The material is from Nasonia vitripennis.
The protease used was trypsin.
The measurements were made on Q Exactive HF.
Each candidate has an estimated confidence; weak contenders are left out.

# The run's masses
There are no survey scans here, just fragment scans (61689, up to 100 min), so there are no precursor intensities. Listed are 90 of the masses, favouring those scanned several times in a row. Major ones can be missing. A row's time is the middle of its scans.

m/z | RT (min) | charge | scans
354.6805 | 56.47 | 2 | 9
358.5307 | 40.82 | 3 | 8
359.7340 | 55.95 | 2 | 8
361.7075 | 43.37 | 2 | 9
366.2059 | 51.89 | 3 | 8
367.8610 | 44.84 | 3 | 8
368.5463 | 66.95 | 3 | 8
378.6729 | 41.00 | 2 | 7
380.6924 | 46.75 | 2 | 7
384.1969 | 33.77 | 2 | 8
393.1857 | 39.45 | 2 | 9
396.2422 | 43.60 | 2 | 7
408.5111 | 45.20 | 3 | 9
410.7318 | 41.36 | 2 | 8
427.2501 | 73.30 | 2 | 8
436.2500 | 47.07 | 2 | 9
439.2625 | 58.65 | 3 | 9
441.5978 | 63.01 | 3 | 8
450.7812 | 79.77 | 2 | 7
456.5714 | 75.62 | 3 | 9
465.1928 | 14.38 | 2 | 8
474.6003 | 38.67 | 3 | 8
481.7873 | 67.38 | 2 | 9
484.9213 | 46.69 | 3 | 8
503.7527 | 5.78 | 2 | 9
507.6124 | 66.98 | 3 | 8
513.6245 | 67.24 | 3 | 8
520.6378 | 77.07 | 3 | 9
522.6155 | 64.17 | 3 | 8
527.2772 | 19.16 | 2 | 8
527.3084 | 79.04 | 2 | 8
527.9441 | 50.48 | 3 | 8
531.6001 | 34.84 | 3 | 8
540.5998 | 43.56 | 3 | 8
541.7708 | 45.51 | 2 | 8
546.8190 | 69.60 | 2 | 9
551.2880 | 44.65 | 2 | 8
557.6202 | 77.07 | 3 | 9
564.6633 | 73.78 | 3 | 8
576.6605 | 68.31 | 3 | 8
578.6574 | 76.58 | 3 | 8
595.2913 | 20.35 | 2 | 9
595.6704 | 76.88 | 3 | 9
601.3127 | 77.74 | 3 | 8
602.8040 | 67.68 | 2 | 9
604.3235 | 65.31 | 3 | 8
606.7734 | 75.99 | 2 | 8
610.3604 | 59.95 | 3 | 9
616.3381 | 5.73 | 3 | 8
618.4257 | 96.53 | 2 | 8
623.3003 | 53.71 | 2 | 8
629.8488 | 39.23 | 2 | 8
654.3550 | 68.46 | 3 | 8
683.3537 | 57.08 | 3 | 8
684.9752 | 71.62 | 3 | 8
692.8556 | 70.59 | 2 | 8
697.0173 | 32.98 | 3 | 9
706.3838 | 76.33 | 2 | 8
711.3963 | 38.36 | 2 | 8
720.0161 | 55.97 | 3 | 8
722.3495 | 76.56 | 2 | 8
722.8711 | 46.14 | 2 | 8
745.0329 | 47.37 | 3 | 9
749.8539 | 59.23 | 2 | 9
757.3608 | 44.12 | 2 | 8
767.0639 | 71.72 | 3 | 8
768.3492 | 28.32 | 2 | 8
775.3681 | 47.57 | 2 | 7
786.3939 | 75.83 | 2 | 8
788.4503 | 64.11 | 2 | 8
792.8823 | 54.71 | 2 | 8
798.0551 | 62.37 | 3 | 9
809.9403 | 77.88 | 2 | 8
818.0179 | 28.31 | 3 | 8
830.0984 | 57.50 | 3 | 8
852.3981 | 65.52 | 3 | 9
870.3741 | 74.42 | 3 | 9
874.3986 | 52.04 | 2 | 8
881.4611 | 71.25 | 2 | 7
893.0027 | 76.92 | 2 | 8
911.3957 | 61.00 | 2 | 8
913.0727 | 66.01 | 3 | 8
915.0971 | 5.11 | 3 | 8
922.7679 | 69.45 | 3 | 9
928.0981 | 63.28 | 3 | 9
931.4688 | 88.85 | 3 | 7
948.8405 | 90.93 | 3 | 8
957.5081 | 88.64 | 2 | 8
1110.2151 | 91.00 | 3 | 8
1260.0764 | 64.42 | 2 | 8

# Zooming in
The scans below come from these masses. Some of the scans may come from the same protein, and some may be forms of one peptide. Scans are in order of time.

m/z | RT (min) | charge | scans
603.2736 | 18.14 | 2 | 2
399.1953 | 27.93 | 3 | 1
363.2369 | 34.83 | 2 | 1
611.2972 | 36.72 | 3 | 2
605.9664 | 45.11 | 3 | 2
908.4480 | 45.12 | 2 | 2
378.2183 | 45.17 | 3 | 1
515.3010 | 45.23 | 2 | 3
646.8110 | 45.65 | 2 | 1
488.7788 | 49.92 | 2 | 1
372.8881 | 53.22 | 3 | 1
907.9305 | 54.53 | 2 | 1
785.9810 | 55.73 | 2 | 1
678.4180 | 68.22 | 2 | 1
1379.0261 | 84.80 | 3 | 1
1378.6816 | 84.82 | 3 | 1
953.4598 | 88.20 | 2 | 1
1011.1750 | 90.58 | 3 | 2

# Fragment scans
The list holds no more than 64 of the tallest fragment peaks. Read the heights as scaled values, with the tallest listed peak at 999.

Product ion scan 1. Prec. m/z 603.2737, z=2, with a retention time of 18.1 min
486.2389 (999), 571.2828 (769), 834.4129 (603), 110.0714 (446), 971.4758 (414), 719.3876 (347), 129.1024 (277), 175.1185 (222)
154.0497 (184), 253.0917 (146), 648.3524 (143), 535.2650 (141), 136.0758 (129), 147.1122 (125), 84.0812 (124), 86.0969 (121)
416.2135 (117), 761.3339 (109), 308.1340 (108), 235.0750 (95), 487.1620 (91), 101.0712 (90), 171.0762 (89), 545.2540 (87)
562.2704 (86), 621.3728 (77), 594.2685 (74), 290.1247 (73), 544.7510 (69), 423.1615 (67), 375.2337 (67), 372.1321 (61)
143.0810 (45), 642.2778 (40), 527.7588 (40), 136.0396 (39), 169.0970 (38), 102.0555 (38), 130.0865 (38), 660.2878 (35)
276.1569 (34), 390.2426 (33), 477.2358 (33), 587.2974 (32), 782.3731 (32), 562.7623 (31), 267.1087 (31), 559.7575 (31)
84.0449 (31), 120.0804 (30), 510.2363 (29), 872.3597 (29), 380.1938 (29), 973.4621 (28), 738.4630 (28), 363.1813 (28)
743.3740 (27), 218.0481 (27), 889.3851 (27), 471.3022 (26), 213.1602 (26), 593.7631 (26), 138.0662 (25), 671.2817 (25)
Identified fragments:
175.1185  y1
375.2337  y3
535.2650  y4
648.3524  y5
719.3876  y6
834.4129  y7
971.4758  y8
486.2389  y8(2+)
559.7575  y9(2+)
235.0750  b2
372.1321  b3
487.1620  b4
671.2817  b6
477.2358  y8-H2O(2+)
527.7588  y9-CH4SO(2+)
171.0762  b2-CH4SO
308.1340  b3-CH4SO
423.1615  b4-CH4SO
594.2685  parent-H2O(2+)
253.0917  HD internal
86.0969  Imm-L/I
110.0714  Imm-H
Top hit: SM[Oxidation]HDALC[Carbamidomethyl]TVR
Reliability: confident
Close rivals: -
Source protein: T-complex protein 1 subunit epsilon (100115898, A0A7M7G6V9)

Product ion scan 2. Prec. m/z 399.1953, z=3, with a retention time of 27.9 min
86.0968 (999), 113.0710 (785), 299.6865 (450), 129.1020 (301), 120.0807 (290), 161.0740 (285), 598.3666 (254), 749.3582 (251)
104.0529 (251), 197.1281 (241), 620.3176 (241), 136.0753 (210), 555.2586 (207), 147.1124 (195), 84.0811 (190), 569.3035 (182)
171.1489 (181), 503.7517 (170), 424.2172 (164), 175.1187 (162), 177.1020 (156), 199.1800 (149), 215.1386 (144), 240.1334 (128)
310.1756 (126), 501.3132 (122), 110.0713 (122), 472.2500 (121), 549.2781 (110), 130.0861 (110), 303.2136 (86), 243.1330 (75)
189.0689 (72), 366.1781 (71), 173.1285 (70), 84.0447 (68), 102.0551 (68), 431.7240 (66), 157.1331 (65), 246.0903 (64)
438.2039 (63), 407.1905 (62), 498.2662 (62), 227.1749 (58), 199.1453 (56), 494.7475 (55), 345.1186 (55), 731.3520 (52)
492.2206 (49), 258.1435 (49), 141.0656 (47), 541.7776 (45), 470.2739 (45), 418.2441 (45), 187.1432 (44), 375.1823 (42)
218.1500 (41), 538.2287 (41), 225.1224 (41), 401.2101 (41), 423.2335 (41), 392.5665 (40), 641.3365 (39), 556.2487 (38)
Identified fragments: no assignments
Top hit: no peptide assigned
Seems to contain ions of: GMGSIEAMDRK, charge 3, m/z 398.86; its peaks: y1 147.1124, b2 189.0689, b3 246.0903, y2 303.2136, y3 418.2441, y4 549.2781, y5 620.3176, y6 749.3582

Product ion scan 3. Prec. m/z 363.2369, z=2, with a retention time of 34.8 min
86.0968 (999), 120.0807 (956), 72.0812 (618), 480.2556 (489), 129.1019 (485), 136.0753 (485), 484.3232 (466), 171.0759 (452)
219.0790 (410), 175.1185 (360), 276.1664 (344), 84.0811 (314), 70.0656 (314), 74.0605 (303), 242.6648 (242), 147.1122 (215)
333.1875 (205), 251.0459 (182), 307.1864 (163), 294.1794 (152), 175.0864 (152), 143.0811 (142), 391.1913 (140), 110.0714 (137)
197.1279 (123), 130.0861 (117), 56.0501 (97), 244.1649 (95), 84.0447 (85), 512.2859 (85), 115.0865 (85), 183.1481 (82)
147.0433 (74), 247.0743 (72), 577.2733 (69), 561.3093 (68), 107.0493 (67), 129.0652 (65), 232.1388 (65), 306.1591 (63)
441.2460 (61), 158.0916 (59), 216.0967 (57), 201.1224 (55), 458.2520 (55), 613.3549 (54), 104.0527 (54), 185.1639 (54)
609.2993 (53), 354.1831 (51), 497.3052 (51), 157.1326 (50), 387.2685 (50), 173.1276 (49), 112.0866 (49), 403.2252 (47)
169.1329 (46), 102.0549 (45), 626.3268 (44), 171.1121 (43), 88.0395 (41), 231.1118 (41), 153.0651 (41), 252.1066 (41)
Identified fragments:
175.1185  y1
387.2685  y3
484.3232  y4
242.6648  y4(2+)
143.0811  b2
158.0916  y1-NH3
115.0865  a2
70.0656  Imm-P
72.0812  Imm-V
86.0968  Imm-L/I
112.0866  Imm-R-NH3
Top hit: AAVPVLR
Reliability: fairly confident
Close rivals: -
Source protein: EGF-like domain-containing protein (A0A7M7ITK5)

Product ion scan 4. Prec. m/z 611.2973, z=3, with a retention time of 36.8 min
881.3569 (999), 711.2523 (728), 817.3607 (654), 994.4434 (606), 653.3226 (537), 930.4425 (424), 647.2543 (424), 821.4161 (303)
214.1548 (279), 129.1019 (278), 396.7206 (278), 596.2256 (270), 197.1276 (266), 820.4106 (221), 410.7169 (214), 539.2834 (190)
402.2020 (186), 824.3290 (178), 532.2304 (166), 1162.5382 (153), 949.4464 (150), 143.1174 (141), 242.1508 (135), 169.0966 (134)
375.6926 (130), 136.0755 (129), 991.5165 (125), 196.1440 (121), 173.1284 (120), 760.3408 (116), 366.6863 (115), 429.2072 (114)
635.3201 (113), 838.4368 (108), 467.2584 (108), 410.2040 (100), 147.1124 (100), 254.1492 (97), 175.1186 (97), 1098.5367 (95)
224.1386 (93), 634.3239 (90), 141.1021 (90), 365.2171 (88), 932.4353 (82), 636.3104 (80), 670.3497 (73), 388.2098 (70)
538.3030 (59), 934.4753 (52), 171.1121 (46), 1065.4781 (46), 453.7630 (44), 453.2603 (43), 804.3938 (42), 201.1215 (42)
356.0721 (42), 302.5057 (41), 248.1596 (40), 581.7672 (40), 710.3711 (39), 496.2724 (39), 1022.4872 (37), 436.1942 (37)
Identified fragments:
175.1186  y1
436.1942  y3
596.2256  y4
711.2523  y5
824.3290  y6
881.3569  y7
994.4434  y8
1065.4781  y9
1162.5382  y10
581.7672  y10(2+)
760.3408  y13(2+)
242.1508  b2
670.3497  b6
838.4368  b8
532.2304  y4-CH4SO
647.2543  y5-CH4SO
817.3607  y7-CH4SO
930.4425  y8-CH4SO
1098.5367  y10-CH4SO
224.1386  b2-H2O
410.2040  b4-H2O
538.3030  b5-H2O
539.2834  b5-NH3
653.3226  b6-NH3
375.6926  b7-NH3(2+)
821.4161  b8-NH3
410.7169  b8-H2O(2+)
467.2584  b9-H2O(2+)
991.5165  b10-NH3
214.1548  a2
141.1021  PA-CO internal
143.1174  LG-CO internal
169.0966  PA internal
171.1121  LG internal
429.2072  ADKN internal
Top hit: QLADKNPALGIDC[Carbamidomethyl]M[Oxidation]NR
Reliability: confident
Close rivals: -
Source protein: T-complex protein 1 subunit epsilon (100115898, A0A7M7G6V9)

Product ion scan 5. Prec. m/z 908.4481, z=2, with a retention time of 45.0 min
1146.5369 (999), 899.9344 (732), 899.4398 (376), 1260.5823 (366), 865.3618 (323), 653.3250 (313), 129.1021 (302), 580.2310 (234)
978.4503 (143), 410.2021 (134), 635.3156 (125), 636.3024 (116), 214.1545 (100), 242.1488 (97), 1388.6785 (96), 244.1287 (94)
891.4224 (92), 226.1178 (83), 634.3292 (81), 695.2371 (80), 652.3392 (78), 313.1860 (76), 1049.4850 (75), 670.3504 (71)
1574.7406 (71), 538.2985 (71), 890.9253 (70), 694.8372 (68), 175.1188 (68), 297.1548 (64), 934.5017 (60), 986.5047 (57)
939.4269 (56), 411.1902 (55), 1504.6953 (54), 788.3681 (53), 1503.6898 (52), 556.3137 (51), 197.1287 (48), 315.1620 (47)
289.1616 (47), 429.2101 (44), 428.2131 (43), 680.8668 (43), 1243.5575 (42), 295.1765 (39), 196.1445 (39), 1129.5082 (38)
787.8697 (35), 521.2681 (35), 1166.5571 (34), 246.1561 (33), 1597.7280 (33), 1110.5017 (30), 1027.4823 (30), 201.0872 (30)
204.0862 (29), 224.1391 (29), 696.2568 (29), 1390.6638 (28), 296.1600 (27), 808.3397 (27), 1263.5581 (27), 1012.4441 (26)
Compared with scan 4, the neutral mass is about 15.99 Da lighter. The peaks in common include scan 4's b2, b6 and y1. Moved by the same mass: that scan's y4 to 580.2310, y6 to 808.3397, y7 to 865.3618, y8 to 978.4503, y9 to 1049.4850.
Identified fragments:
175.1188  y1
289.1616  y2
580.2310  y4
808.3397  y6
865.3618  y7
978.4503  y8
1049.4850  y9
1146.5369  y10
1260.5823  y11
1388.6785  y12
694.8372  y12(2+)
1503.6898  y13
1574.7406  y14
787.8697  y14(2+)
242.1488  b2
313.1860  b3
428.2131  b4
556.3137  b5
670.3504  b6
1129.5082  y10-NH3
1243.5575  y11-NH3
224.1391  b2-H2O
295.1765  b3-H2O
296.1600  b3-NH3
410.2021  b4-H2O
411.1902  b4-NH3
538.2985  b5-H2O
652.3392  b6-H2O
653.3250  b6-NH3
934.5017  b9-NH3
214.1545  a2
899.4398  parent-H2O(2+)
899.9344  parent-NH3(2+)
244.1287  DK internal
429.2101  ADKN internal
788.3681  y14(2+) M+1
1504.6953  y13 M+1
Top hit: QLADKNPALGIDC[Carbamidomethyl]MNR
Reliability: confident
Close rivals: -
Source protein: T-complex protein 1 subunit epsilon (100115898, A0A7M7G6V9)

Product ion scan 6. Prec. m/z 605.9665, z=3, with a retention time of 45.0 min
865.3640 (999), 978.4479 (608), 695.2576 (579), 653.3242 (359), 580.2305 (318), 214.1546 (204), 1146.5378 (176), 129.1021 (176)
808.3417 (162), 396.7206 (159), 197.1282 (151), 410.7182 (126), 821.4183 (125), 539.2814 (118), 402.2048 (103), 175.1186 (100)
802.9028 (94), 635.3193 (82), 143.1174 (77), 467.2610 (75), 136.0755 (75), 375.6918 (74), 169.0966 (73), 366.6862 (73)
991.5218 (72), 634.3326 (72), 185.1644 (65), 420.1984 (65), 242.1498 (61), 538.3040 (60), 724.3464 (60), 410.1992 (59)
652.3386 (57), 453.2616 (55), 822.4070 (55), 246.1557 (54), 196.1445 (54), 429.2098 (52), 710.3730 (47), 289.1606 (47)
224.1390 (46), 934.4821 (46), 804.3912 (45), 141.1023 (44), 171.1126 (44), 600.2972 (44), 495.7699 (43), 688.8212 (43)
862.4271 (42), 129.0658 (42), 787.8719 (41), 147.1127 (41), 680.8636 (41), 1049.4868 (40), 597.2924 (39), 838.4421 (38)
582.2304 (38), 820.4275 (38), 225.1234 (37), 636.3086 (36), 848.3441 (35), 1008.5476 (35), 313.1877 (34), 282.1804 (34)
The same neutral mass as scan 5, in a different charge state and at about the same time. Recurring here: that scan's y2, y4, y6, y7, y8, y9, y10 and y14(2+).
Identified fragments:
175.1186  y1
289.1606  y2
420.1984  y3
580.2305  y4
695.2576  y5
808.3417  y6
865.3640  y7
978.4479  y8
1049.4868  y9
1146.5378  y10
787.8719  y14(2+)
242.1498  b2
313.1877  b3
838.4421  b8
1008.5476  b10
848.3441  y7-NH3
224.1390  b2-H2O
225.1234  b2-NH3
410.1992  b4-H2O
538.3040  b5-H2O
539.2814  b5-NH3
652.3386  b6-H2O
653.3242  b6-NH3
375.6918  b7-NH3(2+)
820.4275  b8-H2O
821.4183  b8-NH3
410.7182  b8-H2O(2+)
467.2610  b9-H2O(2+)
991.5218  b10-NH3
495.7699  b10-H2O(2+)
214.1546  a2
141.1023  PA-CO internal
143.1174  LG-CO internal
169.0966  PA internal
171.1126  LG internal
282.1804  PAL internal
429.2098  ADKN internal
Top hit: QLADKNPALGIDC[Carbamidomethyl]MNR
Reliability: confident
Close rivals: -
Source protein: T-complex protein 1 subunit epsilon (100115898, A0A7M7G6V9)

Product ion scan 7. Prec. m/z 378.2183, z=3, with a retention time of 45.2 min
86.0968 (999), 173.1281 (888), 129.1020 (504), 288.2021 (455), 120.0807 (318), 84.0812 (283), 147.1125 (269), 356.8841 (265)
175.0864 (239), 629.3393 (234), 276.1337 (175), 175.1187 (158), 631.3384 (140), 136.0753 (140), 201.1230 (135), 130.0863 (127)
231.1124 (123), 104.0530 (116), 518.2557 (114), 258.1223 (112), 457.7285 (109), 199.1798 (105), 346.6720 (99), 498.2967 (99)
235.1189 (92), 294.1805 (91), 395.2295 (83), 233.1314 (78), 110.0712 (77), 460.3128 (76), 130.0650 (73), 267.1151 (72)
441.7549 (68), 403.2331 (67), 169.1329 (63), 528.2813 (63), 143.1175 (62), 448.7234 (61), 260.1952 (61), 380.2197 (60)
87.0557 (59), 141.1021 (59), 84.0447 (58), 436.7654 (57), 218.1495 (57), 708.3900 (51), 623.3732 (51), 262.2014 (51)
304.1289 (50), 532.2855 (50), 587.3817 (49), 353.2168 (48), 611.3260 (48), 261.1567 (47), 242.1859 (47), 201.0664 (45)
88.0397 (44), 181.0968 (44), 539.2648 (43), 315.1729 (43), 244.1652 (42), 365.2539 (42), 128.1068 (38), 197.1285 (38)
Identified fragments:
175.1187  y1
288.2021  y2
403.2331  y3
518.2557  y4
631.3384  y5
380.2197  y6(2+)
436.7654  y7(2+)
197.1285  b2-CH4SO
233.1314  a2
356.8841  parent-CH4SO(3+)
84.0812  Imm-K-NH3
86.0968  Imm-L/I
88.0397  Imm-D
104.0530  Imm-M
Top hit: M[Oxidation]ILKIDDIR
Reliability: confident
Close rivals: -
Source protein: T-complex protein 1 subunit epsilon (100115898, A0A7M7G6V9)

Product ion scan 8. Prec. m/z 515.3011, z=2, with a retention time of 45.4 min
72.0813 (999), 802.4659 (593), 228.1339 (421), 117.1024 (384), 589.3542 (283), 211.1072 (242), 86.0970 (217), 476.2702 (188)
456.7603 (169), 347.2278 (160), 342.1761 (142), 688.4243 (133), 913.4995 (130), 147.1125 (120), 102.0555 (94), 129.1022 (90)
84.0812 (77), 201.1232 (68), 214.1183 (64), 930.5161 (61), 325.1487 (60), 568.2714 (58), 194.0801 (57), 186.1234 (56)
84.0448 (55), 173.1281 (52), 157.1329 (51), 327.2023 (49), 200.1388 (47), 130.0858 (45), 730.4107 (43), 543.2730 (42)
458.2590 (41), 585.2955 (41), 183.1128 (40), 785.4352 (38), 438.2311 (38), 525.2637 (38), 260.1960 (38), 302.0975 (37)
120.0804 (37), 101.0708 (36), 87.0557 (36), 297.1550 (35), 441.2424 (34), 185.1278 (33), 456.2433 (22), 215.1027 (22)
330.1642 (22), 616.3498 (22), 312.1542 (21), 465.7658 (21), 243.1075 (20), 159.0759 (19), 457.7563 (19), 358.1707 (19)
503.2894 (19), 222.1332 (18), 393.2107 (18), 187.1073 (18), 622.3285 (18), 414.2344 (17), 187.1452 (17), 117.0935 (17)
Identified fragments:
147.1125  y1
260.1960  y2
347.2278  y3
476.2702  y4
589.3542  y5
688.4243  y6
802.4659  y7
930.5161  y8
465.7658  y8(2+)
228.1339  b2
342.1761  b3
441.2424  b4
129.1022  y1-H2O
130.0858  y1-NH3
458.2590  y4-H2O
785.4352  y7-NH3
913.4995  y8-NH3
456.7603  y8-H2O(2+)
211.1072  b2-NH3
325.1487  b3-NH3
200.1388  a2
173.1281  SL-CO internal
183.1128  SL-H2O internal
186.1234  NV-CO internal
201.1232  SL internal
214.1183  NV internal
243.1075  QN internal
312.1542  IES-H2O internal
327.2023  NVI internal
330.1642  IES internal
456.2433  NVIE internal
72.0813  Imm-V
84.0448  Imm-E-H2O
84.0812  Imm-K-NH3
86.0970  Imm-L/I
87.0557  Imm-N
101.0708  Imm-Q
102.0555  Imm-E
Top hit: VQNVIESLK
Reliability: confident
Close rivals: -
Source protein: T-complex protein 1 subunit epsilon (100115898, A0A7M7G6V9)

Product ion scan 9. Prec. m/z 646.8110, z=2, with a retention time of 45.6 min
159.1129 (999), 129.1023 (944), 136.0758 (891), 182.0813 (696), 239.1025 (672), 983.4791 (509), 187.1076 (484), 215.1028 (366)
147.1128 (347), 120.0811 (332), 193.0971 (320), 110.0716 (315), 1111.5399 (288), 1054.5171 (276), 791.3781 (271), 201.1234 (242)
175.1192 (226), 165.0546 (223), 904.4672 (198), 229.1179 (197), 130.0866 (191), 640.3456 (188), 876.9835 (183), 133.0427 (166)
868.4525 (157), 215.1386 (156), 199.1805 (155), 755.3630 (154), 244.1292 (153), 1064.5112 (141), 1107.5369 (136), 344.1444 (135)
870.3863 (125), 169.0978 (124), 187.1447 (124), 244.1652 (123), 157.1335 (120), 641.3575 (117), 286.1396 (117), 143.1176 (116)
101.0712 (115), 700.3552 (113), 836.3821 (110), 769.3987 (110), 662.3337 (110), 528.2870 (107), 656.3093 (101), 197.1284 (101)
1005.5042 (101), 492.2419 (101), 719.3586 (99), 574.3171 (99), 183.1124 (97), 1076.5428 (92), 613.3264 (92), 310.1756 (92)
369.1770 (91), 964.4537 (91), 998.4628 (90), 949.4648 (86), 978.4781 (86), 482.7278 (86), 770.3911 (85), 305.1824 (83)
Identified fragments:
182.0813  y1
239.1025  y2
836.3821  y8
949.4648  y9
1064.5112  y10
229.1179  b2
344.1444  b3
613.3264  b5
700.3552  b6
868.4525  b8
983.4791  b9
492.2419  b9(2+)
1054.5171  b10
1111.5399  b11
201.1234  a2
136.0758  Imm-Y
Top hit: IDDIRSPADAGY
Reliability: confident
Close rivals: -
Source protein: T-complex protein 1 subunit epsilon (100115898, A0A7M7G6V9)
Looks chimeric with: VDATIESDLAEK, charge 2, m/z 645.83; its peaks: y1 147.1128, b2 215.1028, b3 286.1396, y6 662.3337, y7 791.3781, y8 904.4672, y9 1005.5042, y10 1076.5428

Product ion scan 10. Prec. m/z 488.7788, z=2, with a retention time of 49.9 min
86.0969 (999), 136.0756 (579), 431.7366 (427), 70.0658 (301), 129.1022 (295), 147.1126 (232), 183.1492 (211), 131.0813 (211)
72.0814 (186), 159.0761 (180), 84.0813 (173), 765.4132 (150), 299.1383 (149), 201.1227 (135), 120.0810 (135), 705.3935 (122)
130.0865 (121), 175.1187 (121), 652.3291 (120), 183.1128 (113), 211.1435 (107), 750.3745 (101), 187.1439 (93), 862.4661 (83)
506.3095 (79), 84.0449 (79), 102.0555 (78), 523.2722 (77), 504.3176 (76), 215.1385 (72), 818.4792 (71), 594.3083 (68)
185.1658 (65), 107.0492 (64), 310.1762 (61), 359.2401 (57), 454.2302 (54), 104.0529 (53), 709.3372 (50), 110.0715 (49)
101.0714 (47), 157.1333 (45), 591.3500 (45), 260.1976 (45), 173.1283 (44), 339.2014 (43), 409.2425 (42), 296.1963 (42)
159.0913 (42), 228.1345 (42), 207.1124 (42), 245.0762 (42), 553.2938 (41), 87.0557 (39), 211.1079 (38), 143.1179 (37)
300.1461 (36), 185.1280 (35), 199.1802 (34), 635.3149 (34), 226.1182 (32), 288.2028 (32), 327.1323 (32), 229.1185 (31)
Identified fragments:
147.1126  y1
260.1976  y2
504.3176  y4
591.3500  y5
705.3935  y6
818.4792  y7
159.0761  b2
129.1022  y1-H2O
130.0865  y1-NH3
131.0813  a2
70.0658  Imm-P
84.0813  Imm-K-NH3
86.0969  Imm-L/I
87.0557  Imm-N
120.0810  Imm-F
Top hit: SALNSPFIK
Reliability: fairly confident
Close rivals: -
Source protein: Gamma-soluble NSF attachment protein (100119319, A0A7M7G7Q1)

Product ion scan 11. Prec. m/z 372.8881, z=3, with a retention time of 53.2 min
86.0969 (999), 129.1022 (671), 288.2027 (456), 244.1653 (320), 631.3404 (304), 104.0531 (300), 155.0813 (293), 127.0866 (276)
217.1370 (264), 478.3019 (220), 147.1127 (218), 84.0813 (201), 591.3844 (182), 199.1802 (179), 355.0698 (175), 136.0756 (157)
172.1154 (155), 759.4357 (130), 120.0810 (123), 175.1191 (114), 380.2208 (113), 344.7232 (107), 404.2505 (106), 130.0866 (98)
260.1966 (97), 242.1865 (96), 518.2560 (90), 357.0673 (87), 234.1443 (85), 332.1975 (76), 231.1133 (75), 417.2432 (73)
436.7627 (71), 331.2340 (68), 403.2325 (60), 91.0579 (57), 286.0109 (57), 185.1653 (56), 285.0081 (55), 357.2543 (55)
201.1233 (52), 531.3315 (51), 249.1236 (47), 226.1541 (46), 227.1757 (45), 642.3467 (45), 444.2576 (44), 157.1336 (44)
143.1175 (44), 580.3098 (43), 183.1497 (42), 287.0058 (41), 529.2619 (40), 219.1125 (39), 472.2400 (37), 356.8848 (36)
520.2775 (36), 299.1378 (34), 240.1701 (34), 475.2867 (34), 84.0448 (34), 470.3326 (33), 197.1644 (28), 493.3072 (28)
Relative to scan 7, the neutral mass is about 15.99 Da lighter. Shared peaks include scan 7's y1, y2, y3, y4, y5, y6(2+) and y7(2+).
Identified fragments:
175.1191  y1
288.2027  y2
403.2325  y3
518.2560  y4
631.3404  y5
759.4357  y6
380.2208  y6(2+)
436.7627  y7(2+)
493.3072  y8(2+)
217.1370  a2
472.2400  KIDD internal
84.0813  Imm-K-NH3
86.0969  Imm-L/I
104.0531  Imm-M
Top hit: MILKIDDIR
Reliability: confident
Close rivals: -
Source protein: T-complex protein 1 subunit epsilon (100115898, A0A7M7G6V9)

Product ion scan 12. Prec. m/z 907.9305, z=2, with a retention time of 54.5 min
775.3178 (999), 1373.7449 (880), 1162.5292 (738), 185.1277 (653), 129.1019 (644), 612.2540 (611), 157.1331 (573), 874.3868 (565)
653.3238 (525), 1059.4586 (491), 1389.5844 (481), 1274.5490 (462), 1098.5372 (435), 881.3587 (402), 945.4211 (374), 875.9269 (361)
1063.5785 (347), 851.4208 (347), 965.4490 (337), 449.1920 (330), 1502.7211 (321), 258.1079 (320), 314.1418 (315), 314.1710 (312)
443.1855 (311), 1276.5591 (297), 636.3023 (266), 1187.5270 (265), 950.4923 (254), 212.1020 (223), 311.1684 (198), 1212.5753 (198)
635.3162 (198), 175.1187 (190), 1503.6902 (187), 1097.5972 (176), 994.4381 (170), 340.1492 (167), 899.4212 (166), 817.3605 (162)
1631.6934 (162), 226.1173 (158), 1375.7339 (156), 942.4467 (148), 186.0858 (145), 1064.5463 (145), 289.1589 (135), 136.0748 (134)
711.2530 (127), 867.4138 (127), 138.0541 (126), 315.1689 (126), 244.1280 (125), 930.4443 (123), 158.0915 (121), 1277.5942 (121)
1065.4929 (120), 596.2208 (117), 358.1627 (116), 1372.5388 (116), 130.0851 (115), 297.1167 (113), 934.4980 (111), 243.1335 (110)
Compared with scan 4, the neutral mass is about 17.02 Da lighter. Shared peaks include scan 4's y1, y4, y5, y7, y8 and y10. Moved by the same mass: scan 4's b6 to 653.3238.
Identified fragments:
175.1187  y1
289.1589  y2
596.2208  y4
711.2530  y5
881.3587  y7
994.4381  y8
1162.5292  y10
1276.5591  y11
653.3238  b6
934.4980  b9
158.0915  y1-NH3
817.3605  y7-CH4SO
930.4443  y8-CH4SO
1098.5372  y10-CH4SO
1212.5753  y11-CH4SO
635.3162  b6-H2O
636.3023  b6-NH3
875.9269  parent-CH4SO(2+)
899.4212  parent-NH3(2+)
Top hit: [Gln->pyro-Glu]-QLADKNPALGIDC[Carbamidomethyl]M[Oxidation]NR
Reliability: confident
Close rivals: -
Source protein: T-complex protein 1 subunit epsilon (100115898, A0A7M7G6V9)
Looks chimeric with: AIELDSQNAVYYC[Carbamidomethyl]NR, charge 2, m/z 908.42; its peaks: b2 185.1277, b3 314.1710, y3 449.1920, y4 612.2540, y5 775.3178, y6 874.3868, b9 942.4467, y7 945.4211, y8 1059.4586, y9 1187.5270, y10 1274.5490, y11 1389.5844

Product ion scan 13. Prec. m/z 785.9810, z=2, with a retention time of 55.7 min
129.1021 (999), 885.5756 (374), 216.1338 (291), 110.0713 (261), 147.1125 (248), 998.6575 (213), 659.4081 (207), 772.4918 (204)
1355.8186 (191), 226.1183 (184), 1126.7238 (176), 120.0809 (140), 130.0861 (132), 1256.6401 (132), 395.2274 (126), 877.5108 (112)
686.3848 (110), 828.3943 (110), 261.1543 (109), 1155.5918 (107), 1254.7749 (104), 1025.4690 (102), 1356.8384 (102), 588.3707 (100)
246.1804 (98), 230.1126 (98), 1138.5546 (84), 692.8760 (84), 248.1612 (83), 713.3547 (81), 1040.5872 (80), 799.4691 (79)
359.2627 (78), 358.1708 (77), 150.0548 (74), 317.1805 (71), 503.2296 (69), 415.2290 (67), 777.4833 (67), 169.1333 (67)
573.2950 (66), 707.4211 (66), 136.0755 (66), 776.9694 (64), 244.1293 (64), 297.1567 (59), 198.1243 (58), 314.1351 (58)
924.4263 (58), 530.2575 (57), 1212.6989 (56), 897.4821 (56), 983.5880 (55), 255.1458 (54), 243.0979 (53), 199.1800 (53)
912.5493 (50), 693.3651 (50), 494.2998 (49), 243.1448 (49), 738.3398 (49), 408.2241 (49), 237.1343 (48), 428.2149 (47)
Identified fragments:
147.1125  y1
246.1804  y2
359.2627  y3
588.3707  y5
659.4081  y6
772.4918  y7
885.5756  y8
998.6575  y9
1126.7238  y10
1254.7749  y11
1355.8186  y12
216.1338  b2
317.1805  b3
573.2950  b5
686.3848  b6
799.4691  b7
912.5493  b8
983.5880  b9
1212.6989  b11
129.1021  y1-H2O
130.0861  y1-NH3
198.1243  b2-H2O
428.2149  b4-NH3
776.9694  parent-H2O(2+)
230.1126  TQ internal
358.1708  TQQ internal
Top hit: SKTQQILLATQLVK
Reliability: confident
Close rivals: -
Source protein: T-complex protein 1 subunit epsilon (100115898, A0A7M7G6V9)

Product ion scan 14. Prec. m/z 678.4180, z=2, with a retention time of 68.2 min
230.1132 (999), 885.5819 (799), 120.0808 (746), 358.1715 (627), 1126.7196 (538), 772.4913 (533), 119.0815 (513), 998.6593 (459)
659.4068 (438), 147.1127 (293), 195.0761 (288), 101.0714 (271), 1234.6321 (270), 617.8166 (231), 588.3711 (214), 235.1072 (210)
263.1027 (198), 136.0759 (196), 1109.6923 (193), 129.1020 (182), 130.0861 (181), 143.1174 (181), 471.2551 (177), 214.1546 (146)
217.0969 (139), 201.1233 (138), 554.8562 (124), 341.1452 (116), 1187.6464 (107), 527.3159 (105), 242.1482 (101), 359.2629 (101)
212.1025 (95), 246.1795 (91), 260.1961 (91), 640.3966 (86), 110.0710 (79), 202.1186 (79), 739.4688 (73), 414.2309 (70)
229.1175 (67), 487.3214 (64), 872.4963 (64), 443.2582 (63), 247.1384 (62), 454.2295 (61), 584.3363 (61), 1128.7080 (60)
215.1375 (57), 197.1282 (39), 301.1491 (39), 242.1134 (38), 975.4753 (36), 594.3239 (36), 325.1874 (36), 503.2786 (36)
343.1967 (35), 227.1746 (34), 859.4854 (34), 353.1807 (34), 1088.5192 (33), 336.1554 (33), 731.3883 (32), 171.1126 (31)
Compared with scan 13, the neutral mass is about 215.13 Da lighter. The peaks in common include that scan's y2, y3, y5, y6, y7, y8, y9 and y10. Shifted by that mass: scan 13's b5 to 358.1715 (b3 here), b6 to 471.2551 (b4 here), b7 to 584.3363 (b5 here).
Identified fragments:
147.1127  y1
246.1795  y2
359.2629  y3
487.3214  y4
588.3711  y5
659.4068  y6
772.4913  y7
885.5819  y8
998.6593  y9
1126.7196  y10
230.1132  b2
358.1715  b3
471.2551  b4
584.3363  b5
129.1020  y1-H2O
130.0861  y1-NH3
1109.6923  y10-NH3
554.8562  y10-H2O(2+)
212.1025  b2-H2O
341.1452  b3-NH3
454.2295  b4-NH3
202.1186  a2
443.2582  a4
214.1546  QI-CO internal
227.1746  IL internal
242.1482  QI internal
301.1491  ATQ internal
325.1874  TQL-H2O internal
343.1967  TQL internal
414.2309  LATQ internal
101.0714  Imm-Q
Top hit: TQQILLATQLVK
Reliability: confident
Close rivals: -
Source protein: T-complex protein 1 subunit epsilon (100115898, A0A7M7G6V9)
Looks chimeric with: FDSTAYLPYDKLDENIK, charge 3, m/z 678.00; its peaks: y2 260.1961, b2 263.1027, y4 503.2786, y6 731.3883, y7 859.4854, y10 1234.6321

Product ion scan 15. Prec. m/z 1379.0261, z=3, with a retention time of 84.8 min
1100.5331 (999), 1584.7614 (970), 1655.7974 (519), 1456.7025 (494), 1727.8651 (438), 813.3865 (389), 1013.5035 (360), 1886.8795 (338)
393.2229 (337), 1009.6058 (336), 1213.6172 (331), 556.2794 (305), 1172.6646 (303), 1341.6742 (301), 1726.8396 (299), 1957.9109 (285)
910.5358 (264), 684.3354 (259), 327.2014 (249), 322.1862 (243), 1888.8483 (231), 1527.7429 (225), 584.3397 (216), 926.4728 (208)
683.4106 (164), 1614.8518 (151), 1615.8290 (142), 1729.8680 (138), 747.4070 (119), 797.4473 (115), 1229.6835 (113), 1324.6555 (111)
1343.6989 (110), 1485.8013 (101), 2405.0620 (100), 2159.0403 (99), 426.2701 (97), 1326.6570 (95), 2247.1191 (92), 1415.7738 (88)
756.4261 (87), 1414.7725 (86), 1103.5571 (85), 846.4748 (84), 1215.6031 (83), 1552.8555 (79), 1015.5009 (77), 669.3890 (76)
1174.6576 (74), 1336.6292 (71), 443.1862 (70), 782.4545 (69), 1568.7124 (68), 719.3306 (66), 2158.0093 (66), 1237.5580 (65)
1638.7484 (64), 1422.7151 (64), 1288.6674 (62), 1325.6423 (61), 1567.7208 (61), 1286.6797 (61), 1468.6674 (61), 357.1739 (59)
Identified fragments:
322.1862  y2
393.2229  y3
556.2794  y4
684.3354  y5
813.3865  y6
926.4728  y7
1013.5035  y8
1100.5331  y9
1213.6172  y10
1341.6742  y11
1456.7025  y12
1527.7429  y13
1584.7614  y14
1655.7974  y15
1726.8396  y16
1886.8795  y17
1957.9109  y18
2158.0093  y20
2405.0620  y22
327.2014  b3
426.2701  b4
669.3890  b6
797.4473  b7
910.5358  b8
1009.6058  b9
1172.6646  b10
1229.6835  b11
1414.7725  b14
1485.8013  b15
1614.8518  b16
1324.6555  y11-NH3
1567.7208  y14-NH3
357.1739  DQI internal
1415.7738  b14 M+1
1568.7124  y14-NH3 M+1
Top hit: NLVVKDQIVYGGGAAEISC[Carbamidomethyl]SLAC[Carbamidomethyl]AAGADQISSLEQYAFR via the M+3 peak
Reliability: fairly confident
Close rivals: -
Source protein: T-complex protein 1 subunit epsilon (100115898, A0A7M7G6V9)

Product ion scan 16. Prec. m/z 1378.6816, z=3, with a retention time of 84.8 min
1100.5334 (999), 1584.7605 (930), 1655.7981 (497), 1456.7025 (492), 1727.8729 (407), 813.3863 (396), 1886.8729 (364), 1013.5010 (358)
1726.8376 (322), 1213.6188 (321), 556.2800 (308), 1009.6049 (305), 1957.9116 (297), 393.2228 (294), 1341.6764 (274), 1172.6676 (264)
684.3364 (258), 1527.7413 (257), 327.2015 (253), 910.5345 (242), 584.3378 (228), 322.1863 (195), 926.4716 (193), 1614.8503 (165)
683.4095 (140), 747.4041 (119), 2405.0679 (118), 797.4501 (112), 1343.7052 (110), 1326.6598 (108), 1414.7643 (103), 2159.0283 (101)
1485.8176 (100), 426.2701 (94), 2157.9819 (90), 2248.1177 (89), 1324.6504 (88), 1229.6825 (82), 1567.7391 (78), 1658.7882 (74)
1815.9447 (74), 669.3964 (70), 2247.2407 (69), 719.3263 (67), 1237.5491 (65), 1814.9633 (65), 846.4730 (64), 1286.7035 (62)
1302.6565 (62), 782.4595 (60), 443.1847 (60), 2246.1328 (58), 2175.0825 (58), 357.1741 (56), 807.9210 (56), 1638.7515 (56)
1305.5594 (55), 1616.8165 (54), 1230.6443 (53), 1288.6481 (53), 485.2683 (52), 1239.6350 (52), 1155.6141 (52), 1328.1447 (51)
Identified fragments:
322.1863  y2
393.2228  y3
556.2800  y4
684.3364  y5
813.3863  y6
926.4716  y7
1013.5010  y8
1100.5334  y9
1213.6188  y10
1341.6764  y11
1456.7025  y12
1527.7413  y13
1584.7605  y14
1655.7981  y15
1726.8376  y16
1886.8729  y17
1957.9116  y18
2405.0679  y22
327.2015  b3
426.2701  b4
669.3964  b6
797.4501  b7
910.5345  b8
1009.6049  b9
1172.6676  b10
1229.6825  b11
1286.7035  b12
1414.7643  b14
1485.8176  b15
1614.8503  b16
807.9210  b16(2+)
1814.9633  b18
2175.0825  b21
2246.1328  b22
1324.6504  y11-NH3
1567.7391  y14-NH3
1638.7515  y15-NH3
357.1741  DQI internal
485.2683  KDQI internal
Top hit: NLVVKDQIVYGGGAAEISC[Carbamidomethyl]SLAC[Carbamidomethyl]AAGADQISSLEQYAFR via the M+2 peak
Reliability: confident
Close rivals: -
Source protein: T-complex protein 1 subunit epsilon (100115898, A0A7M7G6V9)

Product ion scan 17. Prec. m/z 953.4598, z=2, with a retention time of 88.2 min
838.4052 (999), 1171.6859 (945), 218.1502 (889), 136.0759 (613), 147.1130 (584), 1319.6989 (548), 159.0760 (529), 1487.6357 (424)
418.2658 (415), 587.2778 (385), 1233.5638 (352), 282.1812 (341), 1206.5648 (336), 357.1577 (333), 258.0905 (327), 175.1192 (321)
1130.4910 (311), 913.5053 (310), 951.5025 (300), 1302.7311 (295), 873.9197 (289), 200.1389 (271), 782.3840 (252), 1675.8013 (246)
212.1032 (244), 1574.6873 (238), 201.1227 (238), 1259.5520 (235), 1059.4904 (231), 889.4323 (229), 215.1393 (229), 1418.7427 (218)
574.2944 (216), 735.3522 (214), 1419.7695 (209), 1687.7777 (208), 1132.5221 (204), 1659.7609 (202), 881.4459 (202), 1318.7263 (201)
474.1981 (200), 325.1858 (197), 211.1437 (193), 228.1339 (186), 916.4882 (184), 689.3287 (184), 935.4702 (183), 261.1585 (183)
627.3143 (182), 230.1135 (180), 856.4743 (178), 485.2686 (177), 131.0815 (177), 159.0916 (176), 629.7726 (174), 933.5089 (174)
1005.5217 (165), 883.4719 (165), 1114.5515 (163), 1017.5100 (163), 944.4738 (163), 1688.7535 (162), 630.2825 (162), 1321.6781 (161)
Identified fragments: no assignments
Top hit: no reliable match

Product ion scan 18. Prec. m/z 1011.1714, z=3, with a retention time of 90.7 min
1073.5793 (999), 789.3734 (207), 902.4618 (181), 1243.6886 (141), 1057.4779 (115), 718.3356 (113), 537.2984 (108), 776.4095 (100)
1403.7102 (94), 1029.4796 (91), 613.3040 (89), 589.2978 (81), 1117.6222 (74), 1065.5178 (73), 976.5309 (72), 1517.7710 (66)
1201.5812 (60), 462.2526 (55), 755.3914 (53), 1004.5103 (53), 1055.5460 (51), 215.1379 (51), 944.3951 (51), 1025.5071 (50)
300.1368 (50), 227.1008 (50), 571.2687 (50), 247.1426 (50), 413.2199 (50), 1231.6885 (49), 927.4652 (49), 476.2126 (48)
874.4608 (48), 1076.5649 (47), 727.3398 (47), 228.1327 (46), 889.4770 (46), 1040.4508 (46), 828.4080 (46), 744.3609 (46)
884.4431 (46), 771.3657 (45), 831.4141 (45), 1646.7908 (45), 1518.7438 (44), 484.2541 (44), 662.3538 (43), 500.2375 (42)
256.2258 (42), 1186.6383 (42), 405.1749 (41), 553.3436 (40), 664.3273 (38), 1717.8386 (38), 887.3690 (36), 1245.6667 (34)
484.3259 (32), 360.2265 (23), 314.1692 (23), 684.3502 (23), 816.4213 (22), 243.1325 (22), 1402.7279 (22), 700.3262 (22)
Identified fragments:
462.2526  y4
776.4095  y7
976.5309  y9
1073.5793  y10
537.2984  y10(2+)
1243.6886  y12
1403.7102  y13
1517.7710  y14
1646.7908  y15
1717.8386  y16
1065.5178  y20(2+)
405.1749  b4
476.2126  b5
589.2978  b6
718.3356  b7
789.3734  b8
902.4618  b9
1201.5812  b12
700.3262  b7-H2O
771.3657  b8-H2O
884.4431  b9-H2O
874.4608  a9
215.1379  LE-CO internal
228.1327  IN internal
243.1325  LE internal
300.1368  PMA internal
314.1692  ALE internal
413.2199  AIPM internal
484.2541  PMALA internal
Top hit: AFADALEAIPMALAENC[Carbamidomethyl]GLPSINSLSEVK
Reliability: confident
Close rivals: -
Source protein: T-complex protein 1 subunit epsilon (100115898, A0A7M7G6V9)

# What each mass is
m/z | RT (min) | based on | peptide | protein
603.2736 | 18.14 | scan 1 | SM[Oxidation]HDALC[Carbamidomethyl]TVR | T-complex protein 1 subunit epsilon (A0A7M7G6V9)
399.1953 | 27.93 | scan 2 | unknown | -
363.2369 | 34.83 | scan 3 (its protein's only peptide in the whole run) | AAVPVLR | EGF-like domain-containing protein (A0A7M7ITK5) (rests on one peptide)
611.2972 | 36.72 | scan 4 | QLADKNPALGIDC[Carbamidomethyl]M[Oxidation]NR | T-complex protein 1 subunit epsilon (A0A7M7G6V9)
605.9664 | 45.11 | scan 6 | QLADKNPALGIDC[Carbamidomethyl]MNR | T-complex protein 1 subunit epsilon (A0A7M7G6V9)
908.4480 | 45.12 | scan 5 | QLADKNPALGIDC[Carbamidomethyl]MNR | T-complex protein 1 subunit epsilon (A0A7M7G6V9)
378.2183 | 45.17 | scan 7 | M[Oxidation]ILKIDDIR | T-complex protein 1 subunit epsilon (A0A7M7G6V9)
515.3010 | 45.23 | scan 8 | VQNVIESLK | T-complex protein 1 subunit epsilon (A0A7M7G6V9)
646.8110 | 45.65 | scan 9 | IDDIRSPADAGY | T-complex protein 1 subunit epsilon (A0A7M7G6V9)
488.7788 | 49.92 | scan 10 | SALNSPFIK | Gamma-soluble NSF attachment protein (A0A7M7G7Q1)
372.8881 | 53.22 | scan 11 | MILKIDDIR | T-complex protein 1 subunit epsilon (A0A7M7G6V9)
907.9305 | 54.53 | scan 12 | [Gln->pyro-Glu]-QLADKNPALGIDC[Carbamidomethyl]M[Oxidation]NR | T-complex protein 1 subunit epsilon (A0A7M7G6V9)
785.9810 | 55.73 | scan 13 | SKTQQILLATQLVK | T-complex protein 1 subunit epsilon (A0A7M7G6V9)
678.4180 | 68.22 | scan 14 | TQQILLATQLVK | T-complex protein 1 subunit epsilon (A0A7M7G6V9)
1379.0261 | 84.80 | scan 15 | NLVVKDQIVYGGGAAEISC[Carbamidomethyl]SLAC[Carbamidomethyl]AAGADQISSLEQYAFR via the M+3 peak | T-complex protein 1 subunit epsilon (A0A7M7G6V9)
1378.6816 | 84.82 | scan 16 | NLVVKDQIVYGGGAAEISC[Carbamidomethyl]SLAC[Carbamidomethyl]AAGADQISSLEQYAFR via the M+2 peak | T-complex protein 1 subunit epsilon (A0A7M7G6V9)
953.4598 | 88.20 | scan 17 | unknown | -
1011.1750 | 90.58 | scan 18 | AFADALEAIPMALAENC[Carbamidomethyl]GLPSINSLSEVK | T-complex protein 1 subunit epsilon (A0A7M7G6V9)

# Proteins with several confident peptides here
- Scans 1, 4, 5, 6, 7, 8, 9, 11, 12, 13, 14, 15, 16 and 18: 9 peptides of T-complex protein 1 subunit epsilon (100115898, A0A7M7G6V9). These scans cover residues 402-479, 482-497 and 504-542 of its 542 residues.